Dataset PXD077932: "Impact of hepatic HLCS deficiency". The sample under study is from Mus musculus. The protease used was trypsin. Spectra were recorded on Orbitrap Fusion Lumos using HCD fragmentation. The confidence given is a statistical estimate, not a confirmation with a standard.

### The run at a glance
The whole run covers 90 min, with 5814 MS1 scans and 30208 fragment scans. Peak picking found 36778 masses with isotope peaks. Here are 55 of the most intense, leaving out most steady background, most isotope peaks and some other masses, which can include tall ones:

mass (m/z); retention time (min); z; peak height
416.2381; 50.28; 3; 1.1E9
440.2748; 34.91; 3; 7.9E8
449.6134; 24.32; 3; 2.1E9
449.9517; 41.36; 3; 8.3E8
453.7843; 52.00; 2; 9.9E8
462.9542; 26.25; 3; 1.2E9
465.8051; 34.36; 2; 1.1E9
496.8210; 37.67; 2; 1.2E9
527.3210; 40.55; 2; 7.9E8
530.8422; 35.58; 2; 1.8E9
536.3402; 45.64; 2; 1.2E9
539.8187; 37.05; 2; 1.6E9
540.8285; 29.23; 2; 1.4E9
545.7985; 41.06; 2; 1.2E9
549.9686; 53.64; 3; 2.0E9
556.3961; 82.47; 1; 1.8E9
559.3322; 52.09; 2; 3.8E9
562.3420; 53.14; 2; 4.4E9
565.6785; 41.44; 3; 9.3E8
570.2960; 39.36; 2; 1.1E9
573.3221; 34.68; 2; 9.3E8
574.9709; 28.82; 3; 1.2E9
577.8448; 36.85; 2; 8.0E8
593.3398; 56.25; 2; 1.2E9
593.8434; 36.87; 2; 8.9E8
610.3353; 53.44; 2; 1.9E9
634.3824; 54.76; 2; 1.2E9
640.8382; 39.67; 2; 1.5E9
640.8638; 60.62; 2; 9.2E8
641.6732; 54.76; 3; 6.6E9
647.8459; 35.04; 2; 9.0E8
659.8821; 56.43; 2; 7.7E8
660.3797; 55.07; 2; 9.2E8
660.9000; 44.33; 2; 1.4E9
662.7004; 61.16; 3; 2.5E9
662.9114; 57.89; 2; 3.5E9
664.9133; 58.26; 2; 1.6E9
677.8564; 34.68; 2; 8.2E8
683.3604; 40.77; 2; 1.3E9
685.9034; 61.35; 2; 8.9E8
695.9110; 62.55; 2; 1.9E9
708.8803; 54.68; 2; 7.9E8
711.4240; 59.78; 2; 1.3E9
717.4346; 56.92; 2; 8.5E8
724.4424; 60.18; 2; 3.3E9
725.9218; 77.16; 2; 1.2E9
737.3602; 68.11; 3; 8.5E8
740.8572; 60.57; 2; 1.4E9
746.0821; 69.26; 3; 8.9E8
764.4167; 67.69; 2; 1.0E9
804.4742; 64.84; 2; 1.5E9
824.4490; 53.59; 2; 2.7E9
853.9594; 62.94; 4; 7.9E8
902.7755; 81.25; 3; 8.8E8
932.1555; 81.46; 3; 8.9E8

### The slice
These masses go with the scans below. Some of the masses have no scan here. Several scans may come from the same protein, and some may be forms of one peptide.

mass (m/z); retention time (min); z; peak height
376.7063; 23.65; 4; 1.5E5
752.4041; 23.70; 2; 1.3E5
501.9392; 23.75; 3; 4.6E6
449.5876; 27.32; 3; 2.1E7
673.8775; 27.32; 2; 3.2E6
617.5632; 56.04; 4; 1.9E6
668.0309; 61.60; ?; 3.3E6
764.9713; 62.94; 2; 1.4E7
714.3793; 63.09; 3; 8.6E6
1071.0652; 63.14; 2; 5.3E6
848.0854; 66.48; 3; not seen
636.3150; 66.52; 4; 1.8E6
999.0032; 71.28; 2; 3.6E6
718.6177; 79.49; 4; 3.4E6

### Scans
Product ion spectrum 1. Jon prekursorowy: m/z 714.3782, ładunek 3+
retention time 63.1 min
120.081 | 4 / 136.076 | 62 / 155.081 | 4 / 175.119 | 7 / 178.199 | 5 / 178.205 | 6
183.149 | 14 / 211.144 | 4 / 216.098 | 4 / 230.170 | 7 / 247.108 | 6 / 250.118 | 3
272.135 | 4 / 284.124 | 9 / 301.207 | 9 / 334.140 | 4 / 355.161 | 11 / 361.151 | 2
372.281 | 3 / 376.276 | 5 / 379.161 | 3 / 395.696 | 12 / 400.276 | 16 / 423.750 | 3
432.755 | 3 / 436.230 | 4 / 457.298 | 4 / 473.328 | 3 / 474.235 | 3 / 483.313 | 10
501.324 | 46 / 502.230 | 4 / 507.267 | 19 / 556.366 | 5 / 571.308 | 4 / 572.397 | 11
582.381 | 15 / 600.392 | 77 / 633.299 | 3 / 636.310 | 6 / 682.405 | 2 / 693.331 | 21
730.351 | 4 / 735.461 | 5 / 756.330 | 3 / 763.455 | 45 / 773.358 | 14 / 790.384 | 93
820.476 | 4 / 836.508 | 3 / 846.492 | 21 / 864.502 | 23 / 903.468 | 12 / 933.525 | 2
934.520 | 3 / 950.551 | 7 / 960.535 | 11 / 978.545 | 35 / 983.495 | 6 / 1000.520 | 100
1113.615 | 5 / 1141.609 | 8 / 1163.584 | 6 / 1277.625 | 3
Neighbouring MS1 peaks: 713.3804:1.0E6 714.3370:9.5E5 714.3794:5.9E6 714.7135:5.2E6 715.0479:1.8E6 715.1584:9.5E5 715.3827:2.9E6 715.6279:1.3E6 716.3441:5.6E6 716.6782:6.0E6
Explained peaks: y1 at 175.119 | y3 at 436.230 | y4 at 507.267 | y5 at 636.310 | y6 at 693.331 | y7 at 790.384 | y7++ at 395.696 | y8 at 903.468 | y9 at 1000.520 | y10 at 1163.584 | y11 at 1277.625 | b1 at 301.207 | b2 at 400.276 | b3 at 501.324 | b4 at 600.392 | b5 at 763.455 | b6 at 864.502 | b7 at 978.545 | b8 at 1141.609 | y2-NH3 at 272.135 | y7-NH3 at 773.358 | y9-NH3 at 983.495 | b3-H2O at 483.313 | b4-H2O at 582.381 | b6-H2O at 846.492 | b7-H2O at 960.535 | a2 at 372.281 | a3 at 473.328 | a4 at 572.397 | a5 at 735.461 | a6 at 836.508 | a7 at 950.551 | a8 at 1113.615 | int(PG) at 155.081 | int(PL-CO) at 183.149 | int(PL) at 211.144 | int(TN) at 216.098 | int(PGE) at 284.124 | int(PGEA) at 355.161 | int(YTN-H2O) at 361.151 | int(YTN) at 379.161 | int(PGEAF) at 502.230 | immonium F at 120.081 | immonium Y at 136.076 | whole tag at 230.170
Putative peptide: [TMT6plex]-AVTVYTNYPLPGEAFNR
Confidence in the match: 0.99

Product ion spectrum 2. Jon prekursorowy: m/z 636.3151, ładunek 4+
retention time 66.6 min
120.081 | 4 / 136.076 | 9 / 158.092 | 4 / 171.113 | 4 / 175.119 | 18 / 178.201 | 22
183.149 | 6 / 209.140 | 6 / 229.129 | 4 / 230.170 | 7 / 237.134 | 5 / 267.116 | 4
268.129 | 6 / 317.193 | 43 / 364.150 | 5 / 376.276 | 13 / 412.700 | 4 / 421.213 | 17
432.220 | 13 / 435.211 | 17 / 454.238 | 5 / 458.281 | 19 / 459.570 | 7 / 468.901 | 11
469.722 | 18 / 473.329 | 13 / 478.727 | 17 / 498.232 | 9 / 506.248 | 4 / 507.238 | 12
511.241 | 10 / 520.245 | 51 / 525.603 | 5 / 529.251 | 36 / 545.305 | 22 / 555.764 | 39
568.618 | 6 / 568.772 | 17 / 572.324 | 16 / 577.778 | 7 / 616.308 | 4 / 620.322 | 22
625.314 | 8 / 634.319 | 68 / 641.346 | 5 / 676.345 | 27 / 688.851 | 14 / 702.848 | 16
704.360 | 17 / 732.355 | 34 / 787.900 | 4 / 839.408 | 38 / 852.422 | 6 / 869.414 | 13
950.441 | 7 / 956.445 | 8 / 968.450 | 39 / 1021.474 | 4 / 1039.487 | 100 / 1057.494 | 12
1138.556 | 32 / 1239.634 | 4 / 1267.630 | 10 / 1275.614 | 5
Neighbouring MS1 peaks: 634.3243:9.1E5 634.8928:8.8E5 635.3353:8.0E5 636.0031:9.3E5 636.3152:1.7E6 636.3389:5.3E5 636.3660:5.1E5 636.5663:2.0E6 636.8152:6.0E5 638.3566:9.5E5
Explained peaks: y1 at 175.119 | y3 at 317.193 | y4 at 432.220 | y5 at 545.305 | y6 at 676.345 | y7 at 839.408 | y8 at 968.450 | y9 at 1039.487 | y9++ at 520.245 | y10 at 1138.556 | y11 at 1275.614 | b2 at 458.281 | b3 at 572.324 | b4 at 732.355 | b5 at 869.414 | b5++ at 435.211 | b6 at 956.445 | b6++ at 478.727 | b7 at 1057.494 | b7++ at 529.251 | b8++ at 577.778 | b9 at 1267.630 | b9++ at 634.319 | b10++ at 702.848 | b10+++ at 468.901 | b12++ at 787.900 | b12+++ at 525.603 | b13++ at 852.422 | b13+++ at 568.618 | y1-NH3 at 158.092 | y2-NH3 at 229.129 | y8-H2O at 950.441 | y9-H2O at 1021.474 | y9-H2O++ at 511.241 | b6-H2O++ at 469.722 | b8-H2O++ at 568.772 | b9-H2O++ at 625.314 | a4 at 704.360 | a9 at 1239.634 | int(VA) at 171.113 | int(HV-CO) at 209.140 | int(HV) at 237.134 | int(AEY) at 364.150 | immonium Y at 136.076 | whole tag at 230.170
Putative peptide: [TMT6plex]-LDNC[Carbamidomethyl]HSTPLHVAEYMLDAAR
Confidence in the match: 0.99

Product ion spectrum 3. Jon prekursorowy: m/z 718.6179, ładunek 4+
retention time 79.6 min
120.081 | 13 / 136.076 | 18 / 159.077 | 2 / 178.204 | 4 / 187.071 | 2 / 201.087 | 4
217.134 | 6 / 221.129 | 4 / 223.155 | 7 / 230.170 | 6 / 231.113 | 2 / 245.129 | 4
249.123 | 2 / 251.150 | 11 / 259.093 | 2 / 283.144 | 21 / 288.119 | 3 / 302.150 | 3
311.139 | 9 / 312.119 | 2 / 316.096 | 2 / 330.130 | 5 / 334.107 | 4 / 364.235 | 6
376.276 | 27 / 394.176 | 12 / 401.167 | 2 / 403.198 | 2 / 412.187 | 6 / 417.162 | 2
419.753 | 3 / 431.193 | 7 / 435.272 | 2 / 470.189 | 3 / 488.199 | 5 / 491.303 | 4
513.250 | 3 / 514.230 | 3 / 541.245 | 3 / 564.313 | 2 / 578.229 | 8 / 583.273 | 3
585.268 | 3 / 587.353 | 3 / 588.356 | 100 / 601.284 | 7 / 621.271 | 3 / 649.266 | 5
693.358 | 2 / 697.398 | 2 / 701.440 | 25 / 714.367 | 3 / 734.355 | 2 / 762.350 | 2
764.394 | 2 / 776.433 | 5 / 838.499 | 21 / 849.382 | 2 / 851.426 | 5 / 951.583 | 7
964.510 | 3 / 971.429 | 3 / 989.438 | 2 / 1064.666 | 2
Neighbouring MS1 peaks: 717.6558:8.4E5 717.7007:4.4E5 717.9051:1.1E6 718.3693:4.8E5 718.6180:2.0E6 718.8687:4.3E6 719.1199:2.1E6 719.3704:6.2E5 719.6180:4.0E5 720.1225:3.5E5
Explained peaks: y1 at 376.276 | y2 at 491.303 | y3 at 588.356 | y4 at 701.440 | y5 at 838.499 | y5++ at 419.753 | y6 at 951.583 | y7 at 1064.666 | y10++ at 697.398 | y12++ at 776.433 | b2 at 311.139 | b3 at 412.187 | b8 at 989.438 | b3-H2O at 394.176 | b4-H2O at 541.245 | b8-H2O at 971.429 | a2 at 283.144 | parent-NH3++++ at 714.367 | int(SA) at 159.077 | int(GE) at 187.071 | int(AE) at 201.087 | int(FP-CO) at 217.134 | int(FT-CO) at 221.129 | int(IH-CO) at 223.155 | int(FT-H2O) at 231.113 | int(FP) at 245.129 | int(FT) at 249.123 | int(IH) at 251.150 | int(EE) at 259.093 | int(SAE) at 288.119 | int(PFG) at 302.150 | int(AEE-H2O) at 312.119 | int(GEM[Oxidation]-H2O) at 316.096 | int(AEE) at 330.130 | int(GEM[Oxidation]) at 334.107 | int(LIH) at 364.235 | int(AEEA) at 401.167 | int(SAEE) at 417.162 | int(PFGE) at 431.193 | int(ALIH) at 435.272 | int(PFGEM[Oxidation]) at 578.229 | int(PFGEM[Oxidation]A) at 649.266 | immonium F at 120.081 | immonium Y at 136.076 | whole tag at 230.170
Putative peptide: YFTFPFGEM[Oxidation]ALSAEEALIHLPDK[TMT6plex]
Confidence in the match: 0.99

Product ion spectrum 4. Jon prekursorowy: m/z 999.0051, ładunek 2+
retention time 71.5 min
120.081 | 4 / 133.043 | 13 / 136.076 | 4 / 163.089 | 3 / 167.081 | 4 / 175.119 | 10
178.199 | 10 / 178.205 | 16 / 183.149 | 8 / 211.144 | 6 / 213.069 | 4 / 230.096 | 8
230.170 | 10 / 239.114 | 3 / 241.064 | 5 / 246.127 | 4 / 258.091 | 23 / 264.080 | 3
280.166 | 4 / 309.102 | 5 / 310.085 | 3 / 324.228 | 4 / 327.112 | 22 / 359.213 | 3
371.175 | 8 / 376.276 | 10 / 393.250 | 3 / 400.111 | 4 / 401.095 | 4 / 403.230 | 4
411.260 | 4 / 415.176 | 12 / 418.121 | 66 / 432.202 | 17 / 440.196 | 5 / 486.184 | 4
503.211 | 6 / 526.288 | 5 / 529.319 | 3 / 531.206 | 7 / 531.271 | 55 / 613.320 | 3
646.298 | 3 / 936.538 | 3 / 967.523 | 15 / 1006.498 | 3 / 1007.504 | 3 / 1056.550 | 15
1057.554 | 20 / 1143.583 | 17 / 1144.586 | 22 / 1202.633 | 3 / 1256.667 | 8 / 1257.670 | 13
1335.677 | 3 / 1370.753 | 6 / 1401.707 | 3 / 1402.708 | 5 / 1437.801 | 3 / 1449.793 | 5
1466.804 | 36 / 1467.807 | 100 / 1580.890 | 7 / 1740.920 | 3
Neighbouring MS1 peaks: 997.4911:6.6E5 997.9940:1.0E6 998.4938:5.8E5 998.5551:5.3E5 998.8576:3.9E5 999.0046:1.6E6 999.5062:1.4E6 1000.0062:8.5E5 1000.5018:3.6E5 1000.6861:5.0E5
Explained peaks: y1 at 175.119 | y3 at 432.202 | y4 at 531.271 | y5 at 646.298 | y9 at 1056.550 | y10 at 1143.583 | y11 at 1256.667 | y13 at 1466.804 | b2 at 258.091 | b3 at 418.121 | b4 at 531.206 | y3-NH3 at 415.176 | b3-H2O at 400.111 | a1 at 133.043 | a2 at 230.096 | a4 at 503.211 | int(LP-CO) at 183.149 | int(LP) at 211.144 | int(LPL) at 324.228 | int(PC[Carbamidomethyl]L) at 371.175 | int(PLLS) at 411.260 | int(PSLLD) at 526.288 | y10 isotope at 1144.586
Putative peptide: C[Carbamidomethyl]PC[Carbamidomethyl]LPLLSPSLLDVPC[Carbamidomethyl]R
Confidence in the match: 0.99

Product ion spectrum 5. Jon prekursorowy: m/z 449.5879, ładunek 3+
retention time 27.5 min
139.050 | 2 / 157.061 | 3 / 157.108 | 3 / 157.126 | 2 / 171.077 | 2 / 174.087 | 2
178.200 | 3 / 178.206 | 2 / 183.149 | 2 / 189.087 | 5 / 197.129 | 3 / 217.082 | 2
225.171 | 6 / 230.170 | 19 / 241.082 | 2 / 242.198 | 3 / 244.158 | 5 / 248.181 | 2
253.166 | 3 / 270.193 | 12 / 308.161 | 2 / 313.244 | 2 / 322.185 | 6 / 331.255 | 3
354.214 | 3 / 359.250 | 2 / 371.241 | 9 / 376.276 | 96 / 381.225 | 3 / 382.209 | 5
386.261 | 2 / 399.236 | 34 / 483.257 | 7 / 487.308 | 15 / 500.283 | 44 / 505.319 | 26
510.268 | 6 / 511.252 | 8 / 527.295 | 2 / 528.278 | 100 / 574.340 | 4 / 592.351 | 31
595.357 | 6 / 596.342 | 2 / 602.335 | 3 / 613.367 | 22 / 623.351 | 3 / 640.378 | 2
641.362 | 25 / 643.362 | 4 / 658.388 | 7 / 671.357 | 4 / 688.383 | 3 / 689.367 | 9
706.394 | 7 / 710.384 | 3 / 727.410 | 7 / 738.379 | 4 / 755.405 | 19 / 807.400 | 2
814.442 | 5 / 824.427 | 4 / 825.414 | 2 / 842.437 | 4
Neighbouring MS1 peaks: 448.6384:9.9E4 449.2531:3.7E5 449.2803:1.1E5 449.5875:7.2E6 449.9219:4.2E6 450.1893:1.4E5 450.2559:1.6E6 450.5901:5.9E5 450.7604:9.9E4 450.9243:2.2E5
Explained peaks: y1 at 376.276 | y2 at 505.319 | y2++ at 253.166 | y3 at 592.351 | y4 at 706.394 | b2 at 270.193 | b3 at 399.236 | b4 at 528.278 | b5 at 641.362 | b6 at 755.405 | b7 at 842.437 | y1-NH3 at 359.250 | y2-H2O at 487.308 | y2-H2O++ at 244.158 | y3-H2O at 574.340 | y4-H2O at 688.383 | y4-NH3 at 689.367 | b3-H2O at 381.225 | b3-NH3 at 382.209 | b4-H2O at 510.268 | b4-NH3 at 511.252 | b5-H2O at 623.351 | b6-NH3 at 738.379 | b7-H2O at 824.427 | b7-NH3 at 825.414 | a2 at 242.198 | a3 at 371.241 | a4 at 500.283 | a5 at 613.367 | a6 at 727.410 | a7 at 814.442 | int(SE-CO) at 189.087 | int(SE) at 217.082 | whole tag at 230.170
Putative peptide: RLEELNSEK[TMT6plex]
Confidence in the match: 0.99

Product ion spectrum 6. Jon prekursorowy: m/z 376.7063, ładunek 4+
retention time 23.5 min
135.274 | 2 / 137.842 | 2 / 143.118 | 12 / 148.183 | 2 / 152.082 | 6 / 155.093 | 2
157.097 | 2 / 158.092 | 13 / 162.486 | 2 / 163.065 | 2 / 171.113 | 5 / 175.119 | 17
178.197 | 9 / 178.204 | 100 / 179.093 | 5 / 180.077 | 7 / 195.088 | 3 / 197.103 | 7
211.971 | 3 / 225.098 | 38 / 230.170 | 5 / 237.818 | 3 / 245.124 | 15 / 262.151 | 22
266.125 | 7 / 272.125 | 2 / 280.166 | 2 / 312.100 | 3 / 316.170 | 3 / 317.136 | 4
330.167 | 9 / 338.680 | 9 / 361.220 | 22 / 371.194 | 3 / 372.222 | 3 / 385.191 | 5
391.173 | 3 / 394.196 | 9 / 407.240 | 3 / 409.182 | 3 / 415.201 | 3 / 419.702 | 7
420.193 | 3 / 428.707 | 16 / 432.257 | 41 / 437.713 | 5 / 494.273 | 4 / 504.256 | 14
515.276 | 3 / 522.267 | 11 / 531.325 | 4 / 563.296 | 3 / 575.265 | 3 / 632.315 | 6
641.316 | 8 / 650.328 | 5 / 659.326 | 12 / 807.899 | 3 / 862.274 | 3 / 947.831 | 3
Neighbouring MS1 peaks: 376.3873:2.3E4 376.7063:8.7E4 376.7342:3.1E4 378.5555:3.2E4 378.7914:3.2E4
Explained peaks: y1 at 175.119 | y2 at 262.151 | y3 at 361.220 | y4 at 432.257 | y5 at 531.325 | b2 at 225.098 | b4 at 409.182 | b5 at 522.267 | b6 at 659.326 | b6++ at 330.167 | b7++ at 394.196 | b8++ at 437.713 | y1-NH3 at 158.092 | y2-NH3 at 245.124 | b4-H2O at 391.173 | b5-H2O at 504.256 | b6-H2O at 641.316 | b7-H2O++ at 385.191 | b8-H2O++ at 428.707 | b11-H2O++ at 563.296 | a2 at 197.103 | a5 at 494.273 | int(VA-CO) at 143.118 | int(VA) at 171.113 | int(HQ) at 266.125 | int(SPS) at 272.125 | int(PSIHQS) at 650.328
Putative peptide: HSPSIHQSVVAVSR
Confidence in the match: 0.99

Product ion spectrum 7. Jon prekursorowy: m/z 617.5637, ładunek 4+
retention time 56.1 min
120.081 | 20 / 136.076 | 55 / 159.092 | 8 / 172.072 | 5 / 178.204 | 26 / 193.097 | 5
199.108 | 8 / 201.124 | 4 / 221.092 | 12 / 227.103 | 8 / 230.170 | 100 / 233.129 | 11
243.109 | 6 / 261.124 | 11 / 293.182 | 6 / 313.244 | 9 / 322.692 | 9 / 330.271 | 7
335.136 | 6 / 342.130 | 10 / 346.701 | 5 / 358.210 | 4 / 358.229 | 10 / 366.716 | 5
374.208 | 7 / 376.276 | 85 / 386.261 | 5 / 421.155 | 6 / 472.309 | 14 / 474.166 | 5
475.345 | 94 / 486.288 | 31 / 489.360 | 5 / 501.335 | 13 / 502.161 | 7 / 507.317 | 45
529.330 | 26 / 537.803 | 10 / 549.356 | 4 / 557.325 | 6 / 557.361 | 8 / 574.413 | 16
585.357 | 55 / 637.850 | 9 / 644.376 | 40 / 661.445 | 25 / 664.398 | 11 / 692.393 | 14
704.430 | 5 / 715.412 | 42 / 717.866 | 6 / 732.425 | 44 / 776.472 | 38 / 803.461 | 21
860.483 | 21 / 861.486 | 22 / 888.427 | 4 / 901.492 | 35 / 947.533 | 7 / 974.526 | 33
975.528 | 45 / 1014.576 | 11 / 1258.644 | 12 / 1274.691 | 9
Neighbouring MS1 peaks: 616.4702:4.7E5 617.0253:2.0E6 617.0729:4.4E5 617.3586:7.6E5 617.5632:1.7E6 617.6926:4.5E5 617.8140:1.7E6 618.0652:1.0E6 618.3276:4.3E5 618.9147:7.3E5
Explained peaks: y1 at 376.276 | y2 at 507.317 | y3 at 644.376 | y3++ at 322.692 | y4 at 715.412 | y4++ at 358.210 | y5 at 901.492 | y6 at 1014.576 | y8 at 1274.691 | y8++ at 637.850 | y9++ at 717.866 | y12++ at 888.427 | b2 at 221.092 | b3 at 335.136 | b4 at 692.393 | b4++ at 346.701 | a2 at 193.097 | a4 at 664.398 | int(PED) at 342.130 | int(PYL) at 374.208 | int(C[Carbamidomethyl]PY) at 421.155 | int(PEDC[Carbamidomethyl]) at 502.161 | int(GNK[TMT6plex]) at 529.330 | immonium Y at 136.076 | immonium W at 159.092 | whole tag at 230.170
Putative peptide: YGNK[TMT6plex]PEDC[Carbamidomethyl]PYLWAHMK[TMT6plex]
Confidence in the match: 0.99

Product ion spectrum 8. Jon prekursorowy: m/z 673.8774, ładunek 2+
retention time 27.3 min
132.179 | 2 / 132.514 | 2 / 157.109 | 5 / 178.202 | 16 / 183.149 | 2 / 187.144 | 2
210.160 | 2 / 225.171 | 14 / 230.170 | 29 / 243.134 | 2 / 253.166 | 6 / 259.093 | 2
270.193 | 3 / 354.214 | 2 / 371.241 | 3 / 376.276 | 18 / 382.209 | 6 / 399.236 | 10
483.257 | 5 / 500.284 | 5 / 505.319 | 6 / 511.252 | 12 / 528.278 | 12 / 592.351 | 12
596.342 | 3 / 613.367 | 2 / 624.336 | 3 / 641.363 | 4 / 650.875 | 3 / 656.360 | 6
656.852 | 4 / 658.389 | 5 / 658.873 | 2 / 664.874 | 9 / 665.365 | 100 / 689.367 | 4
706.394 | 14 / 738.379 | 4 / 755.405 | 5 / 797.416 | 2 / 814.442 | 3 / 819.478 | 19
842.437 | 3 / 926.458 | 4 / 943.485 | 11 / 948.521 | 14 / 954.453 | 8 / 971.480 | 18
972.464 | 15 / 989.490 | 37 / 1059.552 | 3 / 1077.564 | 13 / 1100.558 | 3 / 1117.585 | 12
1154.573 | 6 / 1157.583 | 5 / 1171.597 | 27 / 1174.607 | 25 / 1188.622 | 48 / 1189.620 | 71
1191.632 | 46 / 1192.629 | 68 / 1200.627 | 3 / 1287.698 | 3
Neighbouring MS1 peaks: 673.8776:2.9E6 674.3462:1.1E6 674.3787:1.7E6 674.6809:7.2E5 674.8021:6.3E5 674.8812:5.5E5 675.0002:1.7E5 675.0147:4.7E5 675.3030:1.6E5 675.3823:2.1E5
Same neutral mass as scan 5, in a different charge state and at about the same time. Recurring here: that scan's b4, b5, b6, b7, y1, y2, y3 and y4.
Explained peaks: y1 at 376.276 | y2 at 505.319 | y3 at 592.351 | y4 at 706.394 | y5 at 819.478 | y6 at 948.521 | y7 at 1077.564 | b2 at 270.193 | b3 at 399.236 | b4 at 528.278 | b5 at 641.363 | b6 at 755.405 | b7 at 842.437 | b8 at 971.480 | y4-NH3 at 689.367 | y7-H2O at 1059.552 | b2-NH3 at 253.166 | b3-NH3 at 382.209 | b4-NH3 at 511.252 | b5-NH3 at 624.336 | b6-NH3 at 738.379 | b8-NH3 at 954.453 | a3 at 371.241 | a4 at 500.284 | a5 at 613.367 | a7 at 814.442 | a8 at 943.485 | parent-H2O++ at 664.874 | parent-NH3++ at 665.365 | whole tag at 230.170
Putative peptide: RLEELNSEK[TMT6plex]
Confidence in the match: 0.99

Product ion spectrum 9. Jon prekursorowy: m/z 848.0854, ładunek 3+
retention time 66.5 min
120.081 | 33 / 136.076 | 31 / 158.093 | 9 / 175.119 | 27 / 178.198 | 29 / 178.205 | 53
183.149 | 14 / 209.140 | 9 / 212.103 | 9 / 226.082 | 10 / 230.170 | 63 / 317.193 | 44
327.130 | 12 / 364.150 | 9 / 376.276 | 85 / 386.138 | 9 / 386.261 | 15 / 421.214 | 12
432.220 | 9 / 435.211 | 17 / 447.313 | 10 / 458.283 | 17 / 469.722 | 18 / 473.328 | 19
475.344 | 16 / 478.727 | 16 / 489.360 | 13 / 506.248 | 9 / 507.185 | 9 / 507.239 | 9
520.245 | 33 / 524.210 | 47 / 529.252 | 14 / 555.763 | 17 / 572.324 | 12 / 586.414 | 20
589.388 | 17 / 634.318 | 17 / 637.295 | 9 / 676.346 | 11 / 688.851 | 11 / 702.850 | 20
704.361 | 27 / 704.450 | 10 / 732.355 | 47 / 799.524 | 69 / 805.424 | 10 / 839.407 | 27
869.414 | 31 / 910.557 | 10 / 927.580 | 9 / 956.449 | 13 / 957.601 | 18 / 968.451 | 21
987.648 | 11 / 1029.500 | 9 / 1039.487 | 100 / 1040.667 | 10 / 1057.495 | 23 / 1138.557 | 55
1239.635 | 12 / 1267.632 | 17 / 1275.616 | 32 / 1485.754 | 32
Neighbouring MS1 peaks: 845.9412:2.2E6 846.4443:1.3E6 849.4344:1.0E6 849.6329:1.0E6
The same neutral mass as scan 2, at another charge and at about the same time. The peaks in common include that scan's y4, y6, y7, y8, y9, y9++, y10 and y11.
Explained peaks: y1 at 175.119 | y3 at 317.193 | y4 at 432.220 | y6 at 676.346 | y7 at 839.407 | y8 at 968.451 | y9 at 1039.487 | y9++ at 520.245 | y10 at 1138.557 | y11 at 1275.616 | y13 at 1485.754 | b2 at 458.283 | b3 at 572.324 | b4 at 732.355 | b5 at 869.414 | b5++ at 435.211 | b6 at 956.449 | b6++ at 478.727 | b7 at 1057.495 | b7++ at 529.252 | b9 at 1267.632 | b9++ at 634.318 | b10++ at 702.850 | y1-NH3 at 158.093 | b6-H2O++ at 469.722 | a4 at 704.361 | a7 at 1029.500 | a9 at 1239.635 | int(AEY) at 364.150 | immonium Y at 136.076 | whole tag at 230.170
Putative peptide: [TMT6plex]-LDNC[Carbamidomethyl]HSTPLHVAEYMLDAAR
Confidence in the match: 0.99

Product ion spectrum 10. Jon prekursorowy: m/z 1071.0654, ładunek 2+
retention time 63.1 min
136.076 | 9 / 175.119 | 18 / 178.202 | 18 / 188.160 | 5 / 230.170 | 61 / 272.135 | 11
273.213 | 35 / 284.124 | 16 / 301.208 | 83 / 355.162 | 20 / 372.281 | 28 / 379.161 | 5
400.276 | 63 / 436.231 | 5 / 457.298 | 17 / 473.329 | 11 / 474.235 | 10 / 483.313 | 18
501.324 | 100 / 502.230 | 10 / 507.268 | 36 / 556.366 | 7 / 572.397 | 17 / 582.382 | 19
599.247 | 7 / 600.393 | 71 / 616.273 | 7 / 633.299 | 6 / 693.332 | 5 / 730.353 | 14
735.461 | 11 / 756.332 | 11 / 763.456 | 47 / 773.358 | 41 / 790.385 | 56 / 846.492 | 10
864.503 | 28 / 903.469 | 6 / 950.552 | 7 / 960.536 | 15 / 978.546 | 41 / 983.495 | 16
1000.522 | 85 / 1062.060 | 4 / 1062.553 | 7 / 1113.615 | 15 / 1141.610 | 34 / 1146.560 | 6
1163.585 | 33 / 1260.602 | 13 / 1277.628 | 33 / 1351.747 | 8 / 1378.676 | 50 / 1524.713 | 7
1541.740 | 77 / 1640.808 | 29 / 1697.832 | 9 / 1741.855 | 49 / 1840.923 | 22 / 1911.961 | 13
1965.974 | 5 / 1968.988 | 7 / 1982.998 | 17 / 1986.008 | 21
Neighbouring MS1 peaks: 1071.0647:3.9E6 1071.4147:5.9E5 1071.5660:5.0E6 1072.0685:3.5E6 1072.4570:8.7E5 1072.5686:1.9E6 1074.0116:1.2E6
Same neutral mass as scan 1, in a different charge state and at about the same time. The peaks in common include scan 1's y3, y4, y6, y7, y8, y9, y10 and y11.
Explained peaks: y1 at 175.119 | y3 at 436.231 | y4 at 507.268 | y6 at 693.332 | y7 at 790.385 | y8 at 903.469 | y9 at 1000.522 | y10 at 1163.585 | y11 at 1277.628 | y12 at 1378.676 | y13 at 1541.740 | y14 at 1640.808 | y15 at 1741.855 | y16 at 1840.923 | b1 at 301.208 | b2 at 400.276 | b3 at 501.324 | b4 at 600.393 | b5 at 763.456 | b6 at 864.503 | b7 at 978.546 | b8 at 1141.610 | b10 at 1351.747 | y2-NH3 at 272.135 | y7-NH3 at 773.358 | y9-NH3 at 983.495 | y10-NH3 at 1146.560 | y11-NH3 at 1260.602 | y13-NH3 at 1524.713 | b3-H2O at 483.313 | b4-H2O at 582.382 | b6-H2O at 846.492 | b7-H2O at 960.536 | a1 at 273.213 | a2 at 372.281 | a3 at 473.329 | a4 at 572.397 | a5 at 735.461 | a7 at 950.552 | a8 at 1113.615 | parent-H2O++ at 1062.060 | parent-NH3++ at 1062.553 | int(PGE) at 284.124 | int(PGEA) at 355.162 | int(YTN) at 379.161 | int(PGEAF) at 502.230 | int(PGEAFN) at 616.273 | immonium Y at 136.076 | whole tag at 230.170
Putative peptide: [TMT6plex]-AVTVYTNYPLPGEAFNR
Confidence in the match: 0.99

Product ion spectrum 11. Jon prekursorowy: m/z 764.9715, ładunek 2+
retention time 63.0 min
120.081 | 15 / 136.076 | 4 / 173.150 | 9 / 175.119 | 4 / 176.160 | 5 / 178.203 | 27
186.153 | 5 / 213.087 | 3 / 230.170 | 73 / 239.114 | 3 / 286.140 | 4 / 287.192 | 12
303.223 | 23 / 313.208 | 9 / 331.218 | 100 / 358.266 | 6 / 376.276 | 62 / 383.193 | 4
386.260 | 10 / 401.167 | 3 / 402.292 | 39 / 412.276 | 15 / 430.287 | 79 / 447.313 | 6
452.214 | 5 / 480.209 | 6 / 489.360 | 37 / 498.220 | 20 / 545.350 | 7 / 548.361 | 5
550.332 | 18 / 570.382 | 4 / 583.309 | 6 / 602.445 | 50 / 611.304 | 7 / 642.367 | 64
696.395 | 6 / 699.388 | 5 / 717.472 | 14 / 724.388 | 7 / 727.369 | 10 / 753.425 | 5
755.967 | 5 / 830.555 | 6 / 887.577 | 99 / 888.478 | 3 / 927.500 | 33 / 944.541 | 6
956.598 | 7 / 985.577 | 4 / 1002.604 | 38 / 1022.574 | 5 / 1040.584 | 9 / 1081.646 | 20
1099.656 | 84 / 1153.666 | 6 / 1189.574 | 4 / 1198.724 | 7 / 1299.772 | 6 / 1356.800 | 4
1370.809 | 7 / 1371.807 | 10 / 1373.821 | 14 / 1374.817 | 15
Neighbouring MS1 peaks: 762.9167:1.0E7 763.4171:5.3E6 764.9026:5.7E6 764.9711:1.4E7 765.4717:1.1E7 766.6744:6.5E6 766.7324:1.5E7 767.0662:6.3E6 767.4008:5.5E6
Explained peaks: y1 at 376.276 | y2 at 489.360 | y3 at 602.445 | y4 at 717.472 | y5 at 830.555 | y6 at 887.577 | y7 at 1002.604 | y8 at 1099.656 | y8++ at 550.332 | y9 at 1198.724 | b1 at 331.218 | b2 at 430.287 | b4 at 642.367 | b5 at 699.388 | b7 at 927.500 | b8 at 1040.584 | b9 at 1153.666 | y1-H2O at 358.266 | y7-NH3 at 985.577 | y8-H2O at 1081.646 | b2-H2O at 412.276 | b8-H2O at 1022.574 | a1 at 303.223 | a2 at 402.292 | parent-H2O++ at 755.967 | int(PN[Deamidated]) at 213.087 | int(N[Deamidated]GL) at 286.140 | int(PN[Deamidated]GL) at 383.193 | int(N[Deamidated]GLD) at 401.167 | int(PN[Deamidated]GLD) at 498.220 | int(PN[Deamidated]GLDI) at 611.304 | whole tag at 230.170
Putative peptide: [TMT6plex]-TVPN[Deamidated]GLDILK[TMT6plex]
Confidence in the match: 0.99

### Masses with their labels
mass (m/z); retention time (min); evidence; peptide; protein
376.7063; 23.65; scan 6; HSPSIHQSVVAVSR; Agl
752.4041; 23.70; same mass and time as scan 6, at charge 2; HSPSIHQSVVAVSR; Agl
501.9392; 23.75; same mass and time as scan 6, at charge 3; HSPSIHQSVVAVSR; Agl
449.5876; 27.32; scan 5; RLEELNSEK[TMT6plex]; Agl
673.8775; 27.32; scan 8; RLEELNSEK[TMT6plex]; Agl
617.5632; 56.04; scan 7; YGNK[TMT6plex]PEDC[Carbamidomethyl]PYLWAHMK[TMT6plex]; Agl
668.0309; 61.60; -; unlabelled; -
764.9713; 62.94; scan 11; [TMT6plex]-TVPN[Deamidated]GLDILK[TMT6plex]; Agl
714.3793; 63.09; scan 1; [TMT6plex]-AVTVYTNYPLPGEAFNR; Agl
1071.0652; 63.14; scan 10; [TMT6plex]-AVTVYTNYPLPGEAFNR; Agl
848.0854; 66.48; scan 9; [TMT6plex]-LDNC[Carbamidomethyl]HSTPLHVAEYMLDAAR; Agl
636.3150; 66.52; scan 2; [TMT6plex]-LDNC[Carbamidomethyl]HSTPLHVAEYMLDAAR; Agl
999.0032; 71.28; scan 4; C[Carbamidomethyl]PC[Carbamidomethyl]LPLLSPSLLDVPC[Carbamidomethyl]R; Agl
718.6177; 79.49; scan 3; YFTFPFGEM[Oxidation]ALSAEEALIHLPDK[TMT6plex]; Agl

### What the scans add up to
- Scans 1, 2, 3, 4, 5, 6, 7, 8, 9, 10 and 11: 8 peptides of Glycogen debranching enzyme (Agl, F8VPN4). These scans cover residues 43-59, 377-385, 429-451, 495-510, 525-544, 735-748, 1053-1069 and 1167-1176 of its 1532 residues.